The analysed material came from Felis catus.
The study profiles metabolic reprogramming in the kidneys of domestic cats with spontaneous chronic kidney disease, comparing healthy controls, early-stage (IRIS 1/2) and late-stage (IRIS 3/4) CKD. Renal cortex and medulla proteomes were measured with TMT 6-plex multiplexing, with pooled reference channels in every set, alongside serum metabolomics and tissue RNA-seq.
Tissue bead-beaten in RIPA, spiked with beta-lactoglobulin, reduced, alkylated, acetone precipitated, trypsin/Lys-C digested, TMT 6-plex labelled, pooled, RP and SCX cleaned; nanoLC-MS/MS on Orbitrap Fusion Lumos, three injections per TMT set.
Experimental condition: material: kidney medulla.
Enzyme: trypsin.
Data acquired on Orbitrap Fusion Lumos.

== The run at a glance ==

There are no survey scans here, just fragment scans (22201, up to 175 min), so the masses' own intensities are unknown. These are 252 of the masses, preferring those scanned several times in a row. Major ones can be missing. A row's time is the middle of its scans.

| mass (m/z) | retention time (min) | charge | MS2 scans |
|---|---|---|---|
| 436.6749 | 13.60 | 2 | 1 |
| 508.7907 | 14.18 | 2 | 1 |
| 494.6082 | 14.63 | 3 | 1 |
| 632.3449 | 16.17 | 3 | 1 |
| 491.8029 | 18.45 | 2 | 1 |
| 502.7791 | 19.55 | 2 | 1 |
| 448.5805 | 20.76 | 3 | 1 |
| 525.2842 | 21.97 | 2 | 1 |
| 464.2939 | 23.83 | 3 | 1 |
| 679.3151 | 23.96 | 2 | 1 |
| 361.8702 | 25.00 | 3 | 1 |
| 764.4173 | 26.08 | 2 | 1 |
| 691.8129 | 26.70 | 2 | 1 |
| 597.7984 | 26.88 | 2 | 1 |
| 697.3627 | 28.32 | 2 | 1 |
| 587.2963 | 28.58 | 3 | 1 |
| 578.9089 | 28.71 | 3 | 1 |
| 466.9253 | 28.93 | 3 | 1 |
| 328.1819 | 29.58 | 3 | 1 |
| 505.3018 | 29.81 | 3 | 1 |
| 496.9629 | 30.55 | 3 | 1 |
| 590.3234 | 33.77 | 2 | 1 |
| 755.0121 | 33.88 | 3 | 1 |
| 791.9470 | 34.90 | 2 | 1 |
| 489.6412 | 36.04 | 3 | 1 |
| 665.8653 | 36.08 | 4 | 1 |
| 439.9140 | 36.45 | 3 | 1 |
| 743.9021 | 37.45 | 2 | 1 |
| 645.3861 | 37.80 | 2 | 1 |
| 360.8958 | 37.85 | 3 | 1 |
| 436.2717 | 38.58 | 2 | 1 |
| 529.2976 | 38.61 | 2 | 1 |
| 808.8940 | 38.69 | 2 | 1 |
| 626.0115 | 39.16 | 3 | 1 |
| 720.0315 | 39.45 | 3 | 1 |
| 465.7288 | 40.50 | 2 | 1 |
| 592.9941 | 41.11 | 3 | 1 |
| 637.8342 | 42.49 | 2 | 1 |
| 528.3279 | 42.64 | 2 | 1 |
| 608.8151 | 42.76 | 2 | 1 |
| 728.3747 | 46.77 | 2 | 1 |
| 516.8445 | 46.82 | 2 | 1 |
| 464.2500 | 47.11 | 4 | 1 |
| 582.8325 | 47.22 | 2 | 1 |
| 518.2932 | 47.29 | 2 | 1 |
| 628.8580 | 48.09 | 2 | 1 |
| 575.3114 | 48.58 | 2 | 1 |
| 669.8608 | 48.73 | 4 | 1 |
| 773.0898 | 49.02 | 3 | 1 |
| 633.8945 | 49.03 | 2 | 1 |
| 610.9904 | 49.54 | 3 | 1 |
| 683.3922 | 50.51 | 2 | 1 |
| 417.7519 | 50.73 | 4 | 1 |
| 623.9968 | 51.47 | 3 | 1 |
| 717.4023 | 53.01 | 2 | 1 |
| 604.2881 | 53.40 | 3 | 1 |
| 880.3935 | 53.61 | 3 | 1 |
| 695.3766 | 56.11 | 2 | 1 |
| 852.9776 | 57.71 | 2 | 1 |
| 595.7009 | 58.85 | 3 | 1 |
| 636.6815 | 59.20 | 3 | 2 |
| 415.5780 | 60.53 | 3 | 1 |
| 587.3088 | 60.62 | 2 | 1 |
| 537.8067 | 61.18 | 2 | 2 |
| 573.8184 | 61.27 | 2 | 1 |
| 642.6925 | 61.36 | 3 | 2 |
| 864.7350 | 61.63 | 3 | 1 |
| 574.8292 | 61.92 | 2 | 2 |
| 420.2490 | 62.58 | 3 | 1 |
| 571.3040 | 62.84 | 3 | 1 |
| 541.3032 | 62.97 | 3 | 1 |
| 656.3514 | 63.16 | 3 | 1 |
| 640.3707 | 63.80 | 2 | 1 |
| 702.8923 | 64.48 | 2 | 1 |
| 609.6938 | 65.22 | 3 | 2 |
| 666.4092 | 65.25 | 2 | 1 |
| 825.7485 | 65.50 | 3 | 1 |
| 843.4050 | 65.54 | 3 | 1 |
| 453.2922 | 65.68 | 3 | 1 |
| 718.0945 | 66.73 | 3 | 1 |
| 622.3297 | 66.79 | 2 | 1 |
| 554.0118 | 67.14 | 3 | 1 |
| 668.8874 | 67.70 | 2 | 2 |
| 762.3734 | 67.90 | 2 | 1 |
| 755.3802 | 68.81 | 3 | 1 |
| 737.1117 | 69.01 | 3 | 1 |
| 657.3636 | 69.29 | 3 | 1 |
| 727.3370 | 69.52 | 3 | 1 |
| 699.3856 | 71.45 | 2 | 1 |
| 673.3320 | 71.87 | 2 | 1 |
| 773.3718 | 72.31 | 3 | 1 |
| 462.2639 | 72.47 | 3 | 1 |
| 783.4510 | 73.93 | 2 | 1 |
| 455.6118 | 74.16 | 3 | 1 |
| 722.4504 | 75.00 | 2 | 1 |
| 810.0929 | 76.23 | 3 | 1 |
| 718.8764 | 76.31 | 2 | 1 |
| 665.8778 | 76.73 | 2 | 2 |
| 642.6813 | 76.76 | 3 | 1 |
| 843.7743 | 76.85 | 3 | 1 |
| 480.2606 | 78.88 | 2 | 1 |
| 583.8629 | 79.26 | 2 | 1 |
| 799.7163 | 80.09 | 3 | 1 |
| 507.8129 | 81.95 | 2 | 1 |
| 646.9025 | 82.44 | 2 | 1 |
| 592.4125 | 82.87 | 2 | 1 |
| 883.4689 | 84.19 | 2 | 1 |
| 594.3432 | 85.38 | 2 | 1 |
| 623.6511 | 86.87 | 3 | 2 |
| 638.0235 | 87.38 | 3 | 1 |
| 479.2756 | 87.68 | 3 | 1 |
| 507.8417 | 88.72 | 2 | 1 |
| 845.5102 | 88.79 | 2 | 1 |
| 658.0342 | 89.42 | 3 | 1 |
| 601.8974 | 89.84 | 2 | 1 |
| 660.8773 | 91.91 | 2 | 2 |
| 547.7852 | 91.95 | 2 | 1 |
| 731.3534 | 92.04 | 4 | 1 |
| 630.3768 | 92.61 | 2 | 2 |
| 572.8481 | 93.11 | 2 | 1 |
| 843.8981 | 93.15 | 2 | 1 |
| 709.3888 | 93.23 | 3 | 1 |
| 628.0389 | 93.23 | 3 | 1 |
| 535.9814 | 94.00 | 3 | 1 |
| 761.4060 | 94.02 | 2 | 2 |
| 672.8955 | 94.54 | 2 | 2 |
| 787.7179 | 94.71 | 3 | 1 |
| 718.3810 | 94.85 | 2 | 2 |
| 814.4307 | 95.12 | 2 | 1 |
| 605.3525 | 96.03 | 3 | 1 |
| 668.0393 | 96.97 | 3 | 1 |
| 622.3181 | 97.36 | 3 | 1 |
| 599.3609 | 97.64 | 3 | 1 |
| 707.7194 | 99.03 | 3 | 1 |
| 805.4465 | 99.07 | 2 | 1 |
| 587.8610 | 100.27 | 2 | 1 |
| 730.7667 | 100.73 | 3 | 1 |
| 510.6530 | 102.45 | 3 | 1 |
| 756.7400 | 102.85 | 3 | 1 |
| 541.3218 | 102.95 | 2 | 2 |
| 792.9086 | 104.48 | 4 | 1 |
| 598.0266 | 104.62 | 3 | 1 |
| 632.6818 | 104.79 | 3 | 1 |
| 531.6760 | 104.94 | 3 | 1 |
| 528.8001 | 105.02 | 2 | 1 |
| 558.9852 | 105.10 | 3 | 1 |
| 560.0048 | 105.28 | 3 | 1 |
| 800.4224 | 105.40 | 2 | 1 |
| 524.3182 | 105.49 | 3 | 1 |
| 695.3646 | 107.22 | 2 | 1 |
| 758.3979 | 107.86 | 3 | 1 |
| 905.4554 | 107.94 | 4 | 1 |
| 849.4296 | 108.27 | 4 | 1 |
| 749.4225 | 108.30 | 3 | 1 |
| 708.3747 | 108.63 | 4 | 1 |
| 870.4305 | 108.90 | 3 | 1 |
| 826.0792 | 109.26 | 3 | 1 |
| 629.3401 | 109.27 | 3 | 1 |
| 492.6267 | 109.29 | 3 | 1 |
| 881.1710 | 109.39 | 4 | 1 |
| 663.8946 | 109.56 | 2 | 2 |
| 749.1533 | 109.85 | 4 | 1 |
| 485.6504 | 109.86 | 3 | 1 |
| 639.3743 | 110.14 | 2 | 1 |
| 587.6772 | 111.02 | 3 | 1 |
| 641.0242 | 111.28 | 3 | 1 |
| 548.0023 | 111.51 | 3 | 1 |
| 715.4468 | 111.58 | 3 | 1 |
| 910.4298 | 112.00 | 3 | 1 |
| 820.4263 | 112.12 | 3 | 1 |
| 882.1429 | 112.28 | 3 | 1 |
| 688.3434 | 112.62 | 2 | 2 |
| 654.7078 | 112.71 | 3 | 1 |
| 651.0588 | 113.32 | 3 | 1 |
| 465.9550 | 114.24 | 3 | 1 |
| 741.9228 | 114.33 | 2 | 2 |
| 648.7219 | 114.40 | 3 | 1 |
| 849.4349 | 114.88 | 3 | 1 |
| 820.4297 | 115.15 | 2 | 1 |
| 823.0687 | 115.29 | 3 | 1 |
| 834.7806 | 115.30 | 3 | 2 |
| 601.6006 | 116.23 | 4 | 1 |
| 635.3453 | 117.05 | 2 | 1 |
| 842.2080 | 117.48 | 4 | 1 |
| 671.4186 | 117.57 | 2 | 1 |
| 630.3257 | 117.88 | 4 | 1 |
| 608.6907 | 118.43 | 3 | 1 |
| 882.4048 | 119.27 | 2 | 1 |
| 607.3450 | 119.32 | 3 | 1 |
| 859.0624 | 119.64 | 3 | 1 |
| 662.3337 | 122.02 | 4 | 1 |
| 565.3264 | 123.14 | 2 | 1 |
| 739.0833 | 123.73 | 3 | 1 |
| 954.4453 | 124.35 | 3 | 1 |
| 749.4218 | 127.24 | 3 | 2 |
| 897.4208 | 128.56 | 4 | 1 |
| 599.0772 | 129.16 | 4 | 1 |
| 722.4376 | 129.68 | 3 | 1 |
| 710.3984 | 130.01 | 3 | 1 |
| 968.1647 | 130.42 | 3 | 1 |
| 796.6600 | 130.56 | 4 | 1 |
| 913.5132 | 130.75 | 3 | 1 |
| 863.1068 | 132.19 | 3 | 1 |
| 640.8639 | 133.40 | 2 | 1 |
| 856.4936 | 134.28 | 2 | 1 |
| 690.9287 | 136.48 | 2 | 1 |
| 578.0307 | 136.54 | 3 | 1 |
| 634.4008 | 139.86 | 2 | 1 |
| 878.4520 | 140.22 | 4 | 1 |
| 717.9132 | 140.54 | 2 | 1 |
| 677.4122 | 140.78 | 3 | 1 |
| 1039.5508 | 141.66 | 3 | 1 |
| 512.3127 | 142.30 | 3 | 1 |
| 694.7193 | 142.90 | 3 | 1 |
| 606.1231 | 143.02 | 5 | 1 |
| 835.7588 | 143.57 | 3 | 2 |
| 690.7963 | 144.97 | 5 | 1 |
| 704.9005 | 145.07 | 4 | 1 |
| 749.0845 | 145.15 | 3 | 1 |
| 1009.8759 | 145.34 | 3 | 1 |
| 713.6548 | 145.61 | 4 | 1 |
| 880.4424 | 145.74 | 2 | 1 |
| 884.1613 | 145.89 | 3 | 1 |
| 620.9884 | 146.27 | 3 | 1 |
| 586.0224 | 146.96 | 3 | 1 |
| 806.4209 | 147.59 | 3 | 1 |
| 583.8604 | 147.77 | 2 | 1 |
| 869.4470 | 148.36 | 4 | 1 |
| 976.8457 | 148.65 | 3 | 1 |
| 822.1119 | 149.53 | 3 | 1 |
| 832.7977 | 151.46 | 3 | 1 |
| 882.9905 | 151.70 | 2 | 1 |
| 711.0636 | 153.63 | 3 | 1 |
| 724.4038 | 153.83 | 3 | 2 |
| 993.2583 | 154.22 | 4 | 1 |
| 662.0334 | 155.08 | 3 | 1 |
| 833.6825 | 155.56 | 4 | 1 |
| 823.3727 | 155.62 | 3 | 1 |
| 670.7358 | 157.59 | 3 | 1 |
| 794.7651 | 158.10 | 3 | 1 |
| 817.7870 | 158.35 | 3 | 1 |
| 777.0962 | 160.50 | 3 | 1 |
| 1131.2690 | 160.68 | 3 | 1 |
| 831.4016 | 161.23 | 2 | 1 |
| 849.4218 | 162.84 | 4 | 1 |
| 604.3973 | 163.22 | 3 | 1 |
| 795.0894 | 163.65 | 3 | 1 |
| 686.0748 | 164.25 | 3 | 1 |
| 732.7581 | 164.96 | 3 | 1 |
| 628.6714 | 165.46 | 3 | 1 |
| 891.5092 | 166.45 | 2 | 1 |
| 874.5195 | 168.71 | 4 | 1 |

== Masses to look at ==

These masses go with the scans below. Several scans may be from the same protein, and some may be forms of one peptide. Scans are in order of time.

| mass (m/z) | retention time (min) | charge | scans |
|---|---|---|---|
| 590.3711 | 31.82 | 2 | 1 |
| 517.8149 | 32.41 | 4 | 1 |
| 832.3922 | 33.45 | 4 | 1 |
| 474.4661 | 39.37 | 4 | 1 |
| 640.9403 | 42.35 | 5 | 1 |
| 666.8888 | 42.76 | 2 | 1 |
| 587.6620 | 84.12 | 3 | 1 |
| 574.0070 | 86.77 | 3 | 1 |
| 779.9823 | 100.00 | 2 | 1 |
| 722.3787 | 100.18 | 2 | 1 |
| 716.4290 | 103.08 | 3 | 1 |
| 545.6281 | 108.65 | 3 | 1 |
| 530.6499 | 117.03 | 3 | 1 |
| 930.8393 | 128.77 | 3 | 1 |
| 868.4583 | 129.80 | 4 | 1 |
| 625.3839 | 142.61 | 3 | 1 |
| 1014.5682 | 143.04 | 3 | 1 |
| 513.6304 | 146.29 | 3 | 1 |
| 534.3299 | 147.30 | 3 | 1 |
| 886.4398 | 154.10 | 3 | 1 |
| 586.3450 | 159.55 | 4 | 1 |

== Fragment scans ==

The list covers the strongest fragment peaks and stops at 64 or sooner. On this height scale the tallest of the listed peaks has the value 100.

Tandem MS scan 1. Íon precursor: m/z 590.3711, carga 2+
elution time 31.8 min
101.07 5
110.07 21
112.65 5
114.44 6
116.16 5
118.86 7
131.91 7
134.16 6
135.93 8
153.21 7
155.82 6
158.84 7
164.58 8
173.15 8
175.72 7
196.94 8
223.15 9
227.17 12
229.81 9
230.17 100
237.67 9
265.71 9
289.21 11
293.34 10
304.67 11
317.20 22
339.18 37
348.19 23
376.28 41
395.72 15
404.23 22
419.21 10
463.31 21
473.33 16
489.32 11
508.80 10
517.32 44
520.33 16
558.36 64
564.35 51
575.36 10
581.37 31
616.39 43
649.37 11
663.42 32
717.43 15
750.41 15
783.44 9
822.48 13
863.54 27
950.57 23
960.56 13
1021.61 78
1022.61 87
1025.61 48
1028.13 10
Marked peaks:
376.28: y(1)
463.31: y(2)
564.35: y(3)
663.42: y(4)
863.54: y(6)
317.20: b(1)
404.23: b(2)
517.32: b(3)
616.39: b(4)
717.43: b(5)
289.21: a(1)
489.32: a(3)
581.37: precursor-18^2
230.17: tag ion
Best candidate: [TMT6plex]-SSLVTSK[TMT6plex] 0.99
Protein: Golgi phosphoprotein 3 (GOLPH3L, A0ABI7ZUS8)

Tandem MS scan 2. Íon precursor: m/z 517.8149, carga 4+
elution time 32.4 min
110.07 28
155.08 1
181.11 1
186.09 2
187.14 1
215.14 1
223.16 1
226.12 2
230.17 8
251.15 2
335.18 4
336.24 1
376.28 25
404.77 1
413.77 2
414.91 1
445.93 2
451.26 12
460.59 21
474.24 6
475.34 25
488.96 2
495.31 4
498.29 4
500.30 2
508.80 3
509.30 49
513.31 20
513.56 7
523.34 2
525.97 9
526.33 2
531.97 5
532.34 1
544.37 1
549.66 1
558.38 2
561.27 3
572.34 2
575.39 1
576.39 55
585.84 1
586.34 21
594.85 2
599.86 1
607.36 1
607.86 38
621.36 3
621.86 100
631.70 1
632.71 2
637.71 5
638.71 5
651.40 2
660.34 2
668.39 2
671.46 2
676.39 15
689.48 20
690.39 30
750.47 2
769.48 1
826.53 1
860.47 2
Marked peaks:
376.28: y(1)
475.34: y(2)
576.39: y(3)
689.48: y(4)
826.53: y(5)
413.77: y(5)^2
526.33: y(8)^2
532.34: y(11)^3
474.24: b(2)
561.27: b(3)
660.34: b(4)
509.30: b(5)^2
586.34: b(7)^2
621.86: b(8)^2
690.39: b(9)^2
460.59: b(9)^3
498.29: b(10)^3
531.97: b(11)^3
558.38: y(3)-18
671.46: y(4)-18
336.24: y(4)-18^2
404.77: y(5)-18^2
500.30: b(5)-18^2
513.31: precursor-18^4
513.56: precursor-17^4
155.08: PG internal
187.14: LT-28 internal
215.14: LT internal
223.16: HL-28 internal
226.12: PGA internal
251.15: HL internal
451.26: HLTV internal
544.37: SVK[TMT6plex] internal
110.07: immonium H
230.17: tag ion
Best candidate: [TMT6plex]-EDSVK[TMT6plex]PGAHLTVK[TMT6plex] 0.99
Protein: RRM domain-containing protein (HNRNPA3, A0ABI7ZHC8)

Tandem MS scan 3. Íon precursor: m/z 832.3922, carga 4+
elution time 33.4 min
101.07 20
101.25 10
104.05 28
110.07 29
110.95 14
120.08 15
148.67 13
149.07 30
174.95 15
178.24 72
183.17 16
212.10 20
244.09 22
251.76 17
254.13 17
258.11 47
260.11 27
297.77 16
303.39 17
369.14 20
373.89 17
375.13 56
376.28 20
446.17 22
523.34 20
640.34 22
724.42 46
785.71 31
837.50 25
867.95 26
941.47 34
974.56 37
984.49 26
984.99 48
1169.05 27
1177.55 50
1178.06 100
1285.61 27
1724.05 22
Marked peaks:
376.28: y(1)
523.34: y(2)
724.42: y(4)
837.50: y(5)
974.56: y(6)
984.49: y(15)^2
1177.55: y(19)^2
260.11: b(2)
375.13: b(3)
446.17: b(4)
640.34: y(9)-17^2
1169.05: y(19)-17^2
212.10: NP internal
244.09: QD internal
258.11: DAA internal
101.07: immonium Q
104.05: immonium M
110.07: immonium H
120.08: immonium F
984.99: y(15)^2+i
1178.06: y(19)^2+i
Best candidate: MQDAAIQTNPSSDSFEGNHQGHHLSNFK[TMT6plex] 0.90
Protein: Cordon-bleu ubiquitin-like domain-containing protein (COBLL1, A0ABI7ZJ39)

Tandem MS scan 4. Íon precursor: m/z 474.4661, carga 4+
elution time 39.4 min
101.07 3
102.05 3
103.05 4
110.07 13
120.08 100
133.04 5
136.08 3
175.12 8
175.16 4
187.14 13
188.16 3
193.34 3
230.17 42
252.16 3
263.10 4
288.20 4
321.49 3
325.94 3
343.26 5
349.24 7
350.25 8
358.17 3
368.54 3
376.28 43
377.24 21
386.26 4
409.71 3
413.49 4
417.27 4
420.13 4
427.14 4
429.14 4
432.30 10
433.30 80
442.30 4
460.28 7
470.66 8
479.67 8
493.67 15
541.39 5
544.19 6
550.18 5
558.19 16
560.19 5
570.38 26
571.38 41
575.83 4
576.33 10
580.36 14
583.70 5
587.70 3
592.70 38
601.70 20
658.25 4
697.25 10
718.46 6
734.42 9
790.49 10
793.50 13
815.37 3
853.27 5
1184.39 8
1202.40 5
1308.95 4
Marked peaks:
376.28: y(1)
433.30: y(2)
580.36: y(3)
263.10: b(2)
560.19: b(4)
697.25: b(5)
429.14: b(6)^2
493.67: b(7)^2
558.19: b(8)^2
1202.40: b(9)
601.70: b(9)^2
658.25: b(10)^2
1184.39: b(9)-18
592.70: b(9)-18^2
427.14: HC[Carbamidomethyl]E internal
550.18: DC[Carbamidomethyl]HH internal
102.05: immonium E
110.07: immonium H
120.08: immonium F
133.04: immonium C(cam)
230.17: tag ion
Best candidate: FDC[Carbamidomethyl]HHC[Carbamidomethyl]EESLFGK[TMT6plex] 0.99
Protein: LIM zinc-binding domain-containing protein (FHL2, A0ABI7W450)

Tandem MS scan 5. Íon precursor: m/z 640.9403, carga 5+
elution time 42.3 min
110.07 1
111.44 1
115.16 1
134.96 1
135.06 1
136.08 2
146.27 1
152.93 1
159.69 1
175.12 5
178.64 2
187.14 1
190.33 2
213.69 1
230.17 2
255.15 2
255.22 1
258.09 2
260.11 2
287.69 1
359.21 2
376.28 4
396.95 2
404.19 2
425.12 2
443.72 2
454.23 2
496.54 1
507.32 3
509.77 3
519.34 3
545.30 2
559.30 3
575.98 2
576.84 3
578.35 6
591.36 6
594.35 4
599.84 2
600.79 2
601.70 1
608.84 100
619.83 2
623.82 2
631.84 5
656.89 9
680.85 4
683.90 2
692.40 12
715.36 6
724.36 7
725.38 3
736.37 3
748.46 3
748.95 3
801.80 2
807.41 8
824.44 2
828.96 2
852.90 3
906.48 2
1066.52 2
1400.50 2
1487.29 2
Marked peaks:
175.12: y(1)
519.34: y(7)^2
591.36: y(9)^2
656.89: y(10)^2
692.40: y(11)^2
748.95: y(12)^2
828.96: y(13)^2
725.38: b(4)
824.44: b(5)
509.77: b(7)^2
559.30: b(8)^2
623.82: b(9)^2
680.85: b(10)^2
454.23: b(10)^3
724.36: b(11)^2
852.90: b(13)^2
255.15: y(2)-17
683.90: y(11)-17^2
715.36: b(11)-18^2
260.11: AMG internal
110.07: immonium H
230.17: tag ion
Best candidate: [TMT6plex]-TEHQVHGVENSPC[Carbamidomethyl]IAMGSPLK[TMT6plex]PTPR 0.99
Protein: Cordon-bleu ubiquitin-like domain-containing protein (COBLL1, A0ABI7ZJ39)

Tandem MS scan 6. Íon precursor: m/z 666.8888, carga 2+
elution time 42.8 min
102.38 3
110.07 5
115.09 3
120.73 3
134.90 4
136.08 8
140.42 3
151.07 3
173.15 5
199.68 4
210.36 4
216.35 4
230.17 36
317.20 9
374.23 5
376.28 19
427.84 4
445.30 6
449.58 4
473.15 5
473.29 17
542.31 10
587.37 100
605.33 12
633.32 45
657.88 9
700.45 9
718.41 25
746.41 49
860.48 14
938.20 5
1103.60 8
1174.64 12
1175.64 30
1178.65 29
Marked peaks:
376.28: y(1)
587.37: y(3)
700.45: y(4)
860.48: y(5)
317.20: b(1)
374.23: b(2)
473.29: b(3)
633.32: b(4)
746.41: b(5)
445.30: a(3)
605.33: a(4)
718.41: a(5)
657.88: precursor-18^2
230.17: tag ion
Best candidate: [TMT6plex]-SGVC[Carbamidomethyl]IPNK[TMT6plex] 0.99
Protein: Acrosin (CFI, A0ABI7ZBP8)

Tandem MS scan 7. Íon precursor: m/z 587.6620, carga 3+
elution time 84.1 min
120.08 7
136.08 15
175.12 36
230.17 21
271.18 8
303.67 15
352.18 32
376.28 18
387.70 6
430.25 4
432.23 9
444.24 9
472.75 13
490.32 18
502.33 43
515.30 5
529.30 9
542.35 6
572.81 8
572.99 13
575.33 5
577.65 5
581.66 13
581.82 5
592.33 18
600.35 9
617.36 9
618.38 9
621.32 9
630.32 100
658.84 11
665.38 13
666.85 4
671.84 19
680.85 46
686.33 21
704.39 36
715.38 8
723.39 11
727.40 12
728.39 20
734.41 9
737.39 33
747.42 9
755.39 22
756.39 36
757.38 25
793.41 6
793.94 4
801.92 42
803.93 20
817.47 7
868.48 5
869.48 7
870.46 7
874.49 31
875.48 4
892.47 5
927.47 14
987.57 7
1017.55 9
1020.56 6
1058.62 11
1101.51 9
Marked peaks:
175.12: y(1)
502.33: y(4)
617.36: y(5)
704.39: y(6)
817.47: y(7)
874.49: y(8)
1058.62: y(10)
665.38: y(12)^2
432.23: b(2)
352.18: b(4)^2
387.70: b(5)^2
444.24: b(6)^2
472.75: b(7)^2
529.30: b(8)^2
572.81: b(9)^2
630.32: b(10)^2
680.85: b(11)^2
737.39: b(12)^2
793.94: b(13)^2
271.18: y(2)-17
686.33: b(4)-17
927.47: b(7)-17
621.32: b(10)-18^2
671.84: b(11)-18^2
581.66: precursor-18^3
230.17: tag ion
Best candidate: [TMT6plex]-SDRDALGISDTLIR 0.99
Protein: Cystathionine gamma-lyase (CTH, A0ABI7Y2U1)
Further peaks fit a co-eluting peptide: [TMT6plex]-AFSGYLGTDQNK[TMT6plex], 3+, precursor 586.99. Ions: y(1) 376.28, y(2) 490.32, b(4) 592.33, y(3) 618.38, b(5) 755.39, b(6) 868.48

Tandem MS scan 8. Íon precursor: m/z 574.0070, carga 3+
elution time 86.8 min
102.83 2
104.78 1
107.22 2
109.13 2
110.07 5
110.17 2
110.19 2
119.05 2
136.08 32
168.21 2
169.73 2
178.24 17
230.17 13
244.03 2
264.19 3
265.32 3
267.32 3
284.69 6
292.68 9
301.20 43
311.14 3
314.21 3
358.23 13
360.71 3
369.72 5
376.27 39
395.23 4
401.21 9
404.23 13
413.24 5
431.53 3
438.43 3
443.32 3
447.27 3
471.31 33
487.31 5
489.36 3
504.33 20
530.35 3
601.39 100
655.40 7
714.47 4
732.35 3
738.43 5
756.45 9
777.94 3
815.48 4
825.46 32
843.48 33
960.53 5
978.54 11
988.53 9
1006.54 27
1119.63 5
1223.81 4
Marked peaks:
376.27: y(1)
504.33: y(2)
601.39: y(3)
301.20: y(3)^2
714.47: y(4)
358.23: b(1)
471.31: b(2)
655.40: b(4)
756.45: b(5)
843.48: b(6)
1006.54: b(7)
1119.63: b(8)
487.31: y(2)-17
292.68: y(3)-17^2
738.43: b(5)-18
825.46: b(6)-18
988.53: b(7)-18
443.32: a(2)
815.48: a(6)
978.54: a(7)
136.08: immonium Y
230.17: tag ion
Best candidate: [TMT6plex]-QLPSTSYIPQK[TMT6plex] 0.99
Protein: Acrosin (CFI, A0ABI7ZBP8)

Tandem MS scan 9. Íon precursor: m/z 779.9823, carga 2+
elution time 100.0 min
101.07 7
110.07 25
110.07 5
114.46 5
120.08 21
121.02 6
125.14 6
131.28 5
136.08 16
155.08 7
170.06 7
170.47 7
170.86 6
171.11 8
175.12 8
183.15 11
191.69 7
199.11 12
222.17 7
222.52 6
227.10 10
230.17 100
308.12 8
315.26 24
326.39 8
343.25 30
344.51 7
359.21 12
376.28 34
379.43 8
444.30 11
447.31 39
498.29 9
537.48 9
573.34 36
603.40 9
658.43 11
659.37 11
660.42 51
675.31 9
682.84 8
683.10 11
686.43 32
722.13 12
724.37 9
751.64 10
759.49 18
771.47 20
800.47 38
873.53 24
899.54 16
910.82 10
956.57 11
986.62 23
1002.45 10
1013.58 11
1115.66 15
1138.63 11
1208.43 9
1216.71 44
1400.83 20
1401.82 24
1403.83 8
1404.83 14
Marked peaks:
376.28: y(1)
447.31: y(2)
603.40: y(4)
660.42: y(5)
759.49: y(6)
873.53: y(7)
986.62: y(8)
1115.66: y(9)
1216.71: y(10)
343.25: b(1)
444.30: b(2)
573.34: b(3)
686.43: b(4)
800.47: b(5)
899.54: b(6)
956.57: b(7)
1013.58: b(8)
315.26: a(1)
658.43: a(4)
771.47: precursor-17^2
171.11: VA internal
230.17: tag ion
Best candidate: [TMT6plex]-ITEINVGGVAK[TMT6plex] 0.99
Protein: Cordon-bleu ubiquitin-like domain-containing protein (COBLL1, A0ABI7ZJ39)

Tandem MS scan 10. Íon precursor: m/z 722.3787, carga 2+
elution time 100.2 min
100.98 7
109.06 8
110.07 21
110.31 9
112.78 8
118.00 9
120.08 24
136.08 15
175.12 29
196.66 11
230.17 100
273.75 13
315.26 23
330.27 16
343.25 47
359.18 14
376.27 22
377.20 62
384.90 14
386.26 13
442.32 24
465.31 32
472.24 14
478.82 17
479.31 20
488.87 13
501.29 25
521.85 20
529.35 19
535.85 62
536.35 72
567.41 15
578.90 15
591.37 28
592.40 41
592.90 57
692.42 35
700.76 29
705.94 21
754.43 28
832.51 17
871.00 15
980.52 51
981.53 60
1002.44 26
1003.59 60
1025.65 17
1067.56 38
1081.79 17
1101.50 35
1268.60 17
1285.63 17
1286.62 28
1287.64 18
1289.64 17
Marked peaks:
175.12: y(1)
377.20: y(3)
1002.44: y(8)
1101.50: y(9)
343.25: b(1)
442.32: b(2)
529.35: b(3)
692.42: b(4)
1067.56: b(7)
315.26: a(1)
136.08: immonium Y
230.17: tag ion
Best candidate: [TMT6plex]-LVSYPYDMAR 0.99
Protein: AE binding protein 1 (AEBP1, A0ABI7XDB0)
Further peaks fit a co-eluting peptide: [TMT6plex]-VGDK[TMT6plex]VLLPEYGGTK[TMT6plex], 3+, precursor 721.77. Ions: y(1) 376.27, b(2) 386.26, b(3) 501.29, y(4) 591.37, y(5) 754.43, y(7) 980.52

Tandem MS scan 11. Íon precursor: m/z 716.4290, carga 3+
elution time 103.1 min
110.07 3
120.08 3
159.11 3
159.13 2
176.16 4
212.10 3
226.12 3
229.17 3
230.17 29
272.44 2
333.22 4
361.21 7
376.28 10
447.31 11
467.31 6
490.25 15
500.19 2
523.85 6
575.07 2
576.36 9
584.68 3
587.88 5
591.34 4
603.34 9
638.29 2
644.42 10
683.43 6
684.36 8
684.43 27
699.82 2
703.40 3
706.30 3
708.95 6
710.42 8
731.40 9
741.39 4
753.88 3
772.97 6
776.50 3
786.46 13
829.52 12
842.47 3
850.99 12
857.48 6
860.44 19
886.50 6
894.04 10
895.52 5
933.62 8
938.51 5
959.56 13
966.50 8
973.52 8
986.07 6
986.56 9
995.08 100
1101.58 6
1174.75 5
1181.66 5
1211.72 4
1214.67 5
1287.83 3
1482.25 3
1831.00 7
Marked peaks:
376.28: y(1)
447.31: y(2)
576.36: y(3)
933.62: y(4)
467.31: y(4)^2
523.85: y(5)^2
1174.75: y(6)
587.88: y(6)^2
1287.83: y(7)
644.42: y(7)^2
708.95: y(8)^2
772.97: y(9)^2
829.52: y(10)^2
894.04: y(11)^2
361.21: b(1)
490.25: b(2)
603.34: b(3)
731.40: b(4)
860.44: b(5)
973.52: b(6)
1101.58: b(7)
1214.67: b(8)
786.46: b(9)^2
850.99: b(10)^2
886.50: b(11)^2
842.47: b(10)-17^2
333.22: a(1)
703.40: a(4)
710.42: precursor-18^3
230.17: tag ion
Best candidate: [TMT6plex]-MEIQEIQLK[TMT6plex]EAK[TMT6plex] 0.50; or [TMT6plex]-MELQEIQLK[TMT6plex]EAK[TMT6plex] 0.50
These differ only by I and L, which have the same mass.
Protein: Tropomyosin 1 (TPM1, A0ABI7YWB5)

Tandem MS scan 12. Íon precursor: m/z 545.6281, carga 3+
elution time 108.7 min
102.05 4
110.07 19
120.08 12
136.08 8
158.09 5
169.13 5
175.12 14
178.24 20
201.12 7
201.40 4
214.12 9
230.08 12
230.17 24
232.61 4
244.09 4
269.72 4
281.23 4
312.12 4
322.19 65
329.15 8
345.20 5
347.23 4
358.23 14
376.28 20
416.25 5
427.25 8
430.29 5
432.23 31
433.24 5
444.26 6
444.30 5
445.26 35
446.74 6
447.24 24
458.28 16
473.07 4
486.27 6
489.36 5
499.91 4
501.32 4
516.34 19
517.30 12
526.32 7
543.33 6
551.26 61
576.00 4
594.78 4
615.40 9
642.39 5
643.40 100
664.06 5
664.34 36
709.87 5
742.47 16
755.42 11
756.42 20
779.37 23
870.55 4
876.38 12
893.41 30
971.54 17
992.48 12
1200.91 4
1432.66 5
Marked peaks:
175.12: y(1)
322.19: y(2)
551.26: y(5)
664.34: y(6)
779.37: y(7)
893.41: y(8)
992.48: y(9)
358.23: b(2)
445.26: b(3)
643.40: b(5)
742.47: b(6)
971.54: b(8)
158.09: y(1)-17
876.38: y(8)-17
427.25: b(3)-18
526.32: b(4)-18
615.40: a(5)
214.12: VN internal
230.08: ND internal
329.15: VND internal
120.08: immonium F
230.17: tag ion
Best candidate: [TMT6plex]-GASVVVNDLGGDFR 0.99
Protein: Ketoreductase domain-containing protein (HSD17B4, A0ABI7YJ45)

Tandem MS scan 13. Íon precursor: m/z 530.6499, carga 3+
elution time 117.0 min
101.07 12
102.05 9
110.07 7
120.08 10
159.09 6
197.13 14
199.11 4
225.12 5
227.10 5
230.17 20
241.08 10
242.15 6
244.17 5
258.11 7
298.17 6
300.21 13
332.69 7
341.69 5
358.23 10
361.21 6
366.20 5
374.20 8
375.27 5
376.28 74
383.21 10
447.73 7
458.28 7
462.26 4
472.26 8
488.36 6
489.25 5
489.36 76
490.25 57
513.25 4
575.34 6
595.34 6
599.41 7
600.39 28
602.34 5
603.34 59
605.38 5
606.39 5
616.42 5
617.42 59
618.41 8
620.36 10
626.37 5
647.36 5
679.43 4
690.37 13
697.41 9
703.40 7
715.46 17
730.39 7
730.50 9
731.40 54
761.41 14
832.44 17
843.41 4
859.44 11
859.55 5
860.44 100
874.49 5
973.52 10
Marked peaks:
376.28: y(1)
489.36: y(2)
617.42: y(3)
730.50: y(4)
859.55: y(5)
361.21: b(1)
490.25: b(2)
603.34: b(3)
731.40: b(4)
860.44: b(5)
973.52: b(6)
599.41: y(3)-18
600.39: y(3)-17
843.41: b(5)-17
462.26: a(2)
575.34: a(3)
703.40: a(4)
832.44: a(5)
242.15: IQ internal
258.11: QE internal
101.07: immonium Q
102.05: immonium E
230.17: tag ion
Best candidate: [TMT6plex]-MEIQEIQLK[TMT6plex] 0.50; or [TMT6plex]-MELQEIQLK[TMT6plex] 0.50
These differ only by I and L, which have the same mass.
Protein: Tropomyosin 1 (TPM1, A0ABI7YWB5)
Further peaks fit a co-eluting peptide: [TMT6plex]-M[Oxidation]IAEALPELK[TMT6plex], 3+, precursor 530.32. Ions: y(3) 618.41, b(4) 690.37, y(4) 715.46, b(5) 761.41, b(6) 874.49

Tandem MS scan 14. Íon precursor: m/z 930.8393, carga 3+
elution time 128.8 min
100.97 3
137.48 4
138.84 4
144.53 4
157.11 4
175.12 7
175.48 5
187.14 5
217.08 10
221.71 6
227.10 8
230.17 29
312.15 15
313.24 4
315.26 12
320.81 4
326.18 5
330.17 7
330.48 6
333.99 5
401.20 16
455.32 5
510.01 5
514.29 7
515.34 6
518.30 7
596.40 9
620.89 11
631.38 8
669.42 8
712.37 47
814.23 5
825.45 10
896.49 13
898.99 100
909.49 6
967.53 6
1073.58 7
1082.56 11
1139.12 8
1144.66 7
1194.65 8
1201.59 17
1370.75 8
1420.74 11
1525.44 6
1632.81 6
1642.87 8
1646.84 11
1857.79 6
Marked peaks:
175.12: y(1)
712.37: y(7)
825.45: y(8)
896.49: y(9)
967.53: y(10)
1194.65: y(12)
1420.74: y(14)
1646.84: y(16)
1082.56: y(18)^2
1139.12: y(19)^2
217.08: b(2)
330.17: b(3)
401.20: b(4)
514.29: b(5)
1144.66: b(8)
1370.75: b(10)
157.11: y(1)-18
326.18: y(3)-17
312.15: b(3)-18
227.10: PE internal
455.32: K[TMT6plex]P internal
518.30: C[Carbamidomethyl]K[TMT6plex] internal
631.38: LC[Carbamidomethyl]K[TMT6plex] internal
230.17: tag ion
Best candidate: DTIALLC[Carbamidomethyl]K[TMT6plex]PEPELNAAIPSANPAR 0.99
Protein: BRO1 domain-containing protein (PDCD6IP, A0ABI7WBL9)

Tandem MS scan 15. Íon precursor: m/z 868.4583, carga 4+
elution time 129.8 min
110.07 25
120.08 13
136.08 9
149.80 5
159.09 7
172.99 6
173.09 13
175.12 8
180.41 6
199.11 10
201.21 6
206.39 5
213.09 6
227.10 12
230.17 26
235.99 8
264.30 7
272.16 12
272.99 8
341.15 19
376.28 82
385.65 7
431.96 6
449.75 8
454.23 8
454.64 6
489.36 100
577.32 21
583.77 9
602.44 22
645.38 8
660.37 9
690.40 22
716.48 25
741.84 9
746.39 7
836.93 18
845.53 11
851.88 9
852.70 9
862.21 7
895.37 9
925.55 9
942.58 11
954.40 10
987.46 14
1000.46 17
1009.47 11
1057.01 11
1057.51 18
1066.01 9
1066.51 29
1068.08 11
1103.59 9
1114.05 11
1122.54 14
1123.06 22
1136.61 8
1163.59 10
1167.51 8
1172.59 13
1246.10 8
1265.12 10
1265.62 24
Marked peaks:
376.28: y(1)
489.36: y(2)
602.44: y(3)
716.48: y(4)
845.53: y(5)
942.58: y(6)
173.09: b(2)
272.16: b(3)
583.77: b(10)^2
1009.47: b(18)^2
1066.01: b(19)^2
1265.12: b(23)^2
925.55: y(6)-17
1000.46: b(18)-18^2
1057.01: b(19)-18^2
1057.51: b(19)-17^2
1114.05: b(20)-17^2
199.11: PE-28 internal
213.09: DP internal
227.10: PE internal
341.15: PEN internal
454.23: PENL internal
110.07: immonium H
136.08: immonium Y
230.17: tag ion
1265.62: b(23)^2+i
Best candidate: TAVIDHHNYDISDLGQHTLIVADPENLLK[TMT6plex] 0.90
Protein: Dolichyl-diphosphooligosaccharide--protein glycosyltransferase 48 kDa subunit (DDOST, A0ABI7ZZP4)

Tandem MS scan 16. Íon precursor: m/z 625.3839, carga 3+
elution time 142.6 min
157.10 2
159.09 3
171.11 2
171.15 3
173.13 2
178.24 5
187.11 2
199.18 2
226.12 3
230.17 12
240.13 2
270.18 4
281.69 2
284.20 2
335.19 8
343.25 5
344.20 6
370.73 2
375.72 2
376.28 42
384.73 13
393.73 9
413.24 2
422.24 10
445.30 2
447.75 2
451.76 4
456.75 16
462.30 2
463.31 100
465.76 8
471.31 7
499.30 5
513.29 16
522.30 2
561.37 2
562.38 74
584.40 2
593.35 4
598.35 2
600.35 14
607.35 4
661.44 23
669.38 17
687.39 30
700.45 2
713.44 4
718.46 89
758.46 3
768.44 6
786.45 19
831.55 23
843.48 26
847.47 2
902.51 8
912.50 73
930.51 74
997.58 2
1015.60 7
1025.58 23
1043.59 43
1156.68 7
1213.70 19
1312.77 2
Marked peaks:
376.28: y(1)
463.31: y(2)
562.38: y(3)
281.69: y(3)^2
661.44: y(4)
718.46: y(5)
831.55: y(6)
343.25: b(1)
471.31: b(2)
600.35: b(3)
687.39: b(4)
786.45: b(5)
843.48: b(6)
930.51: b(7)
1043.59: b(8)
1156.68: b(9)
1213.70: b(10)
1312.77: b(11)
445.30: y(2)-18
700.45: y(5)-18
669.38: b(4)-18
768.44: b(5)-18
912.50: b(7)-18
1025.58: b(8)-18
758.46: a(5)
902.51: a(7)
1015.60: a(8)
157.10: VG internal
171.11: IG internal
187.11: SV internal
270.18: IGV internal
284.20: IIG internal
230.17: tag ion
Best candidate: [TMT6plex]-IQESVGSIIGVVSK[TMT6plex] 0.99
Protein: Ketoreductase domain-containing protein (HSD17B4, A0ABI7YJ45)

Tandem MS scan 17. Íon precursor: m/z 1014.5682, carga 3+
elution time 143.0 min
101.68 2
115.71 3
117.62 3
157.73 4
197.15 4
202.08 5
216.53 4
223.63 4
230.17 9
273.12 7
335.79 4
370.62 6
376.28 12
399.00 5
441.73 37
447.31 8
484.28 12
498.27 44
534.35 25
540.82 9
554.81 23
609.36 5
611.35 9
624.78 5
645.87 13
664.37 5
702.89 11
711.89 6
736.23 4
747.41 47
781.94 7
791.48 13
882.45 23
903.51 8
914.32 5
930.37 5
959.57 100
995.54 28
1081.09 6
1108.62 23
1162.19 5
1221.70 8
Marked peaks:
376.28: y(1)
447.31: y(2)
534.35: y(3)
791.48: y(6)
959.57: y(8)
609.36: b(3)
882.45: b(6)
441.73: b(6)^2
995.54: b(7)
498.27: b(7)^2
1108.62: b(8)
554.81: b(8)^2
1221.70: b(9)
611.35: b(9)^2
711.89: b(11)^2
747.41: b(12)^2
645.87: b(10)-18^2
702.89: b(11)-18^2
202.08: SN internal
273.12: SNA internal
230.17: tag ion
Best candidate: [TMT6plex]-IHETGDIIISNAYVDLVPASGISAK[TMT6plex] 0.99
Protein: Ketoreductase domain-containing protein (HSD17B4, A0ABI7YJ45)

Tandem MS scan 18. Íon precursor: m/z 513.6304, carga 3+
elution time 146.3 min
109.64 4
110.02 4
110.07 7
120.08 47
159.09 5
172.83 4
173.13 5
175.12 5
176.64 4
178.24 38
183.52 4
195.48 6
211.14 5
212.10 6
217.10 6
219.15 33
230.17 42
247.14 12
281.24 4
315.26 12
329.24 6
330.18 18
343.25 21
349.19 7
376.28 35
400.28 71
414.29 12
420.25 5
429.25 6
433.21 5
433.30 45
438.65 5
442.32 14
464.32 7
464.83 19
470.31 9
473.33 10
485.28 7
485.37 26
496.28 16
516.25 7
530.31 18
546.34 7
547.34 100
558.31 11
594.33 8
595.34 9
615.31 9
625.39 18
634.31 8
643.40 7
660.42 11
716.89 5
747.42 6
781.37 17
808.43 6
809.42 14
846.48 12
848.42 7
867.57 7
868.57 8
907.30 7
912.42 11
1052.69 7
Marked peaks: no assignments
Best candidate: unidentified

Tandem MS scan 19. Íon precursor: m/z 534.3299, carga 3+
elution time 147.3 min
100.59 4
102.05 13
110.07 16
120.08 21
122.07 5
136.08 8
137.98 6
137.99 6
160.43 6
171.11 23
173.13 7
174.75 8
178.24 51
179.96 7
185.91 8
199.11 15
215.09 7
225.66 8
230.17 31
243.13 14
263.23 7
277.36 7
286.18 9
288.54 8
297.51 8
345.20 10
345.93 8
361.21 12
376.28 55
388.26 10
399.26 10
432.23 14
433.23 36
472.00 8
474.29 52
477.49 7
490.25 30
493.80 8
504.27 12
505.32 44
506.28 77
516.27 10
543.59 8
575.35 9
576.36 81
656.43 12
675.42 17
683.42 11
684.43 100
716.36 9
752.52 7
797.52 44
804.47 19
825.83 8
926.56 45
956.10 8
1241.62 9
Marked peaks:
376.28: y(1)
505.32: y(2)
576.36: y(3)
675.42: y(4)
804.47: y(5)
361.21: b(1)
474.29: b(2)
684.43: b(4)
797.52: b(5)
926.56: b(6)
656.43: a(4)
171.11: VA internal
243.13: LE internal
102.05: immonium E
230.17: tag ion
Best candidate: [TMT6plex]-MLPLLEVAEK[TMT6plex] 0.99
Protein: Olfactomedin like 3 (OLFML3, A0ABI8ADT0)

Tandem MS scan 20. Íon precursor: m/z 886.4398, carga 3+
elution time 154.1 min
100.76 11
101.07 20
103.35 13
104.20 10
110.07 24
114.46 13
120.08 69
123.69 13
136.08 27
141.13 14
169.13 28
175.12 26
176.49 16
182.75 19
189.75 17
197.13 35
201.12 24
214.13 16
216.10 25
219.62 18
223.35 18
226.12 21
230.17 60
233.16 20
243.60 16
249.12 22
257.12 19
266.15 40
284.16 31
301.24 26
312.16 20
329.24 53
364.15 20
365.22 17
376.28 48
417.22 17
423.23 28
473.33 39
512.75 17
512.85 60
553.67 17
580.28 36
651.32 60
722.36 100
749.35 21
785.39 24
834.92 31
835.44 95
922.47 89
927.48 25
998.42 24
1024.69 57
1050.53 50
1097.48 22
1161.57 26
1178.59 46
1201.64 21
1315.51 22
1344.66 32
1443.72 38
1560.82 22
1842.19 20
Marked peaks:
175.12: y(1)
417.22: y(3)
580.28: y(4)
651.32: y(5)
722.36: y(6)
835.44: y(7)
922.47: y(8)
1050.53: y(9)
1178.59: y(10)
1560.82: y(14)
249.12: b(2)
364.15: b(3)
998.42: b(8)
1097.48: b(9)
1161.57: y(10)-17
266.15: PVS-18 internal
284.16: PVS internal
101.07: immonium Q
120.08: immonium F
136.08: immonium Y
Best candidate: FTDLFENMVPVSVQQSLAAYNQR 0.99
Protein: BRO1 domain-containing protein (PDCD6IP, A0ABI7WBL9)

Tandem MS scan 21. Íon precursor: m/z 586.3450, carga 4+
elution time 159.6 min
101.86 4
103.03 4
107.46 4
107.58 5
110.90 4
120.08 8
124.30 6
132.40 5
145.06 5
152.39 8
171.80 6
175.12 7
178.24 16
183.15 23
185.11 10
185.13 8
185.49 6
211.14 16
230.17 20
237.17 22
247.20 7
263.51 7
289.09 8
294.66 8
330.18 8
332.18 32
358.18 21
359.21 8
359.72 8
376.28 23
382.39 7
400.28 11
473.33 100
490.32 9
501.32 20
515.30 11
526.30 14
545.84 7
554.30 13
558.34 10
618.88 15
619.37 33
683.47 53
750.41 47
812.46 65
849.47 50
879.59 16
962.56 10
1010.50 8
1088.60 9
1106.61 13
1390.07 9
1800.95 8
Marked peaks:
376.28: y(1)
473.33: y(2)
237.17: y(2)^2
683.47: y(4)
879.59: y(6)
618.88: y(9)^2
490.32: b(2)
619.37: b(3)
750.41: b(4)
849.47: b(5)
962.56: b(6)
1106.61: b(8)
1088.60: b(8)-18
145.06: GS internal
183.15: PL-28 internal
211.14: PL internal
358.18: PPY internal
554.30: PPYPV internal
120.08: immonium F
230.17: tag ion
Best candidate: [TMT6plex]-LFEMVLGSPPYPVPLPK[TMT6plex] 0.99
Protein: MICOS complex subunit MIC60 (IMMT, A0ABI7VZU1)

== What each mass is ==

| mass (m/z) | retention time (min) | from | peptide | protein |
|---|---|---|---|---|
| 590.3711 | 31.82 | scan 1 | [TMT6plex]-SSLVTSK[TMT6plex] | GOLPH3L |
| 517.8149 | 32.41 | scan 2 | [TMT6plex]-EDSVK[TMT6plex]PGAHLTVK[TMT6plex] | HNRNPA3 |
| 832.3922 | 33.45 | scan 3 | MQDAAIQTNPSSDSFEGNHQGHHLSNFK[TMT6plex] | COBLL1 |
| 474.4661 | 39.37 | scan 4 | FDC[Carbamidomethyl]HHC[Carbamidomethyl]EESLFGK[TMT6plex] | FHL2 |
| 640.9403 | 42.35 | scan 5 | [TMT6plex]-TEHQVHGVENSPC[Carbamidomethyl]IAMGSPLK[TMT6plex]PTPR | COBLL1 |
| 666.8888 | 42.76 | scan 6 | [TMT6plex]-SGVC[Carbamidomethyl]IPNK[TMT6plex] | CFI |
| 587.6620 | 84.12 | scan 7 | [TMT6plex]-SDRDALGISDTLIR | CTH |
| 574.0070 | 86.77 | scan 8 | [TMT6plex]-QLPSTSYIPQK[TMT6plex] | CFI |
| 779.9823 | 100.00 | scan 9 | [TMT6plex]-ITEINVGGVAK[TMT6plex] | COBLL1 |
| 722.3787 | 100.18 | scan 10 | [TMT6plex]-LVSYPYDMAR | AEBP1 |
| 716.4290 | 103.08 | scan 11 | [TMT6plex]-MEIQEIQLK[TMT6plex]EAK[TMT6plex] (I or L uncertain) | TPM1 |
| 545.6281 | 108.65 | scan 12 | [TMT6plex]-GASVVVNDLGGDFR | HSD17B4 |
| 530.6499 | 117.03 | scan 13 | [TMT6plex]-MEIQEIQLK[TMT6plex] (I or L uncertain) | TPM1 |
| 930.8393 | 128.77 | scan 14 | DTIALLC[Carbamidomethyl]K[TMT6plex]PEPELNAAIPSANPAR | PDCD6IP |
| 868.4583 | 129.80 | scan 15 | TAVIDHHNYDISDLGQHTLIVADPENLLK[TMT6plex] | DDOST |
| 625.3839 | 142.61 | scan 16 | [TMT6plex]-IQESVGSIIGVVSK[TMT6plex] | HSD17B4 |
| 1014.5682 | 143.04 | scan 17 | [TMT6plex]-IHETGDIIISNAYVDLVPASGISAK[TMT6plex] | HSD17B4 |
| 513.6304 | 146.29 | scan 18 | unlabelled | - |
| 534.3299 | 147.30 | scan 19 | [TMT6plex]-MLPLLEVAEK[TMT6plex] | OLFML3 |
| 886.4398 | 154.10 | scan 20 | FTDLFENMVPVSVQQSLAAYNQR | PDCD6IP |
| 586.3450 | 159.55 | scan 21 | [TMT6plex]-LFEMVLGSPPYPVPLPK[TMT6plex] | IMMT |

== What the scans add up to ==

- Scans 3, 5 and 9: 3 peptides of Cordon-bleu ubiquitin-like domain-containing protein (COBLL1, A0ABI7ZJ39). These scans cover residues 609-619, 669-696 and 873-897 of its 1197 residues.
- Scans 6 and 8: 2 peptides of Acrosin (CFI, A0ABI7ZBP8). These scans cover residues 33-43 and 287-294 of its 663 residues.
- Scans 11 and 13: 2 peptides of Tropomyosin 1 (TPM1, A0ABI7YWB5). These scans cover residues 183-194 of its 336 residues.
- Scans 12, 16 and 17: 3 peptides of Ketoreductase domain-containing protein (HSD17B4, A0ABI7YJ45). These scans cover residues 33-46, 288-301 and 566-590 of its 712 residues.
- Scans 14 and 20: 2 peptides of BRO1 domain-containing protein (PDCD6IP, A0ABI7WBL9). These scans cover residues 356-378 and 523-546 of its 882 residues.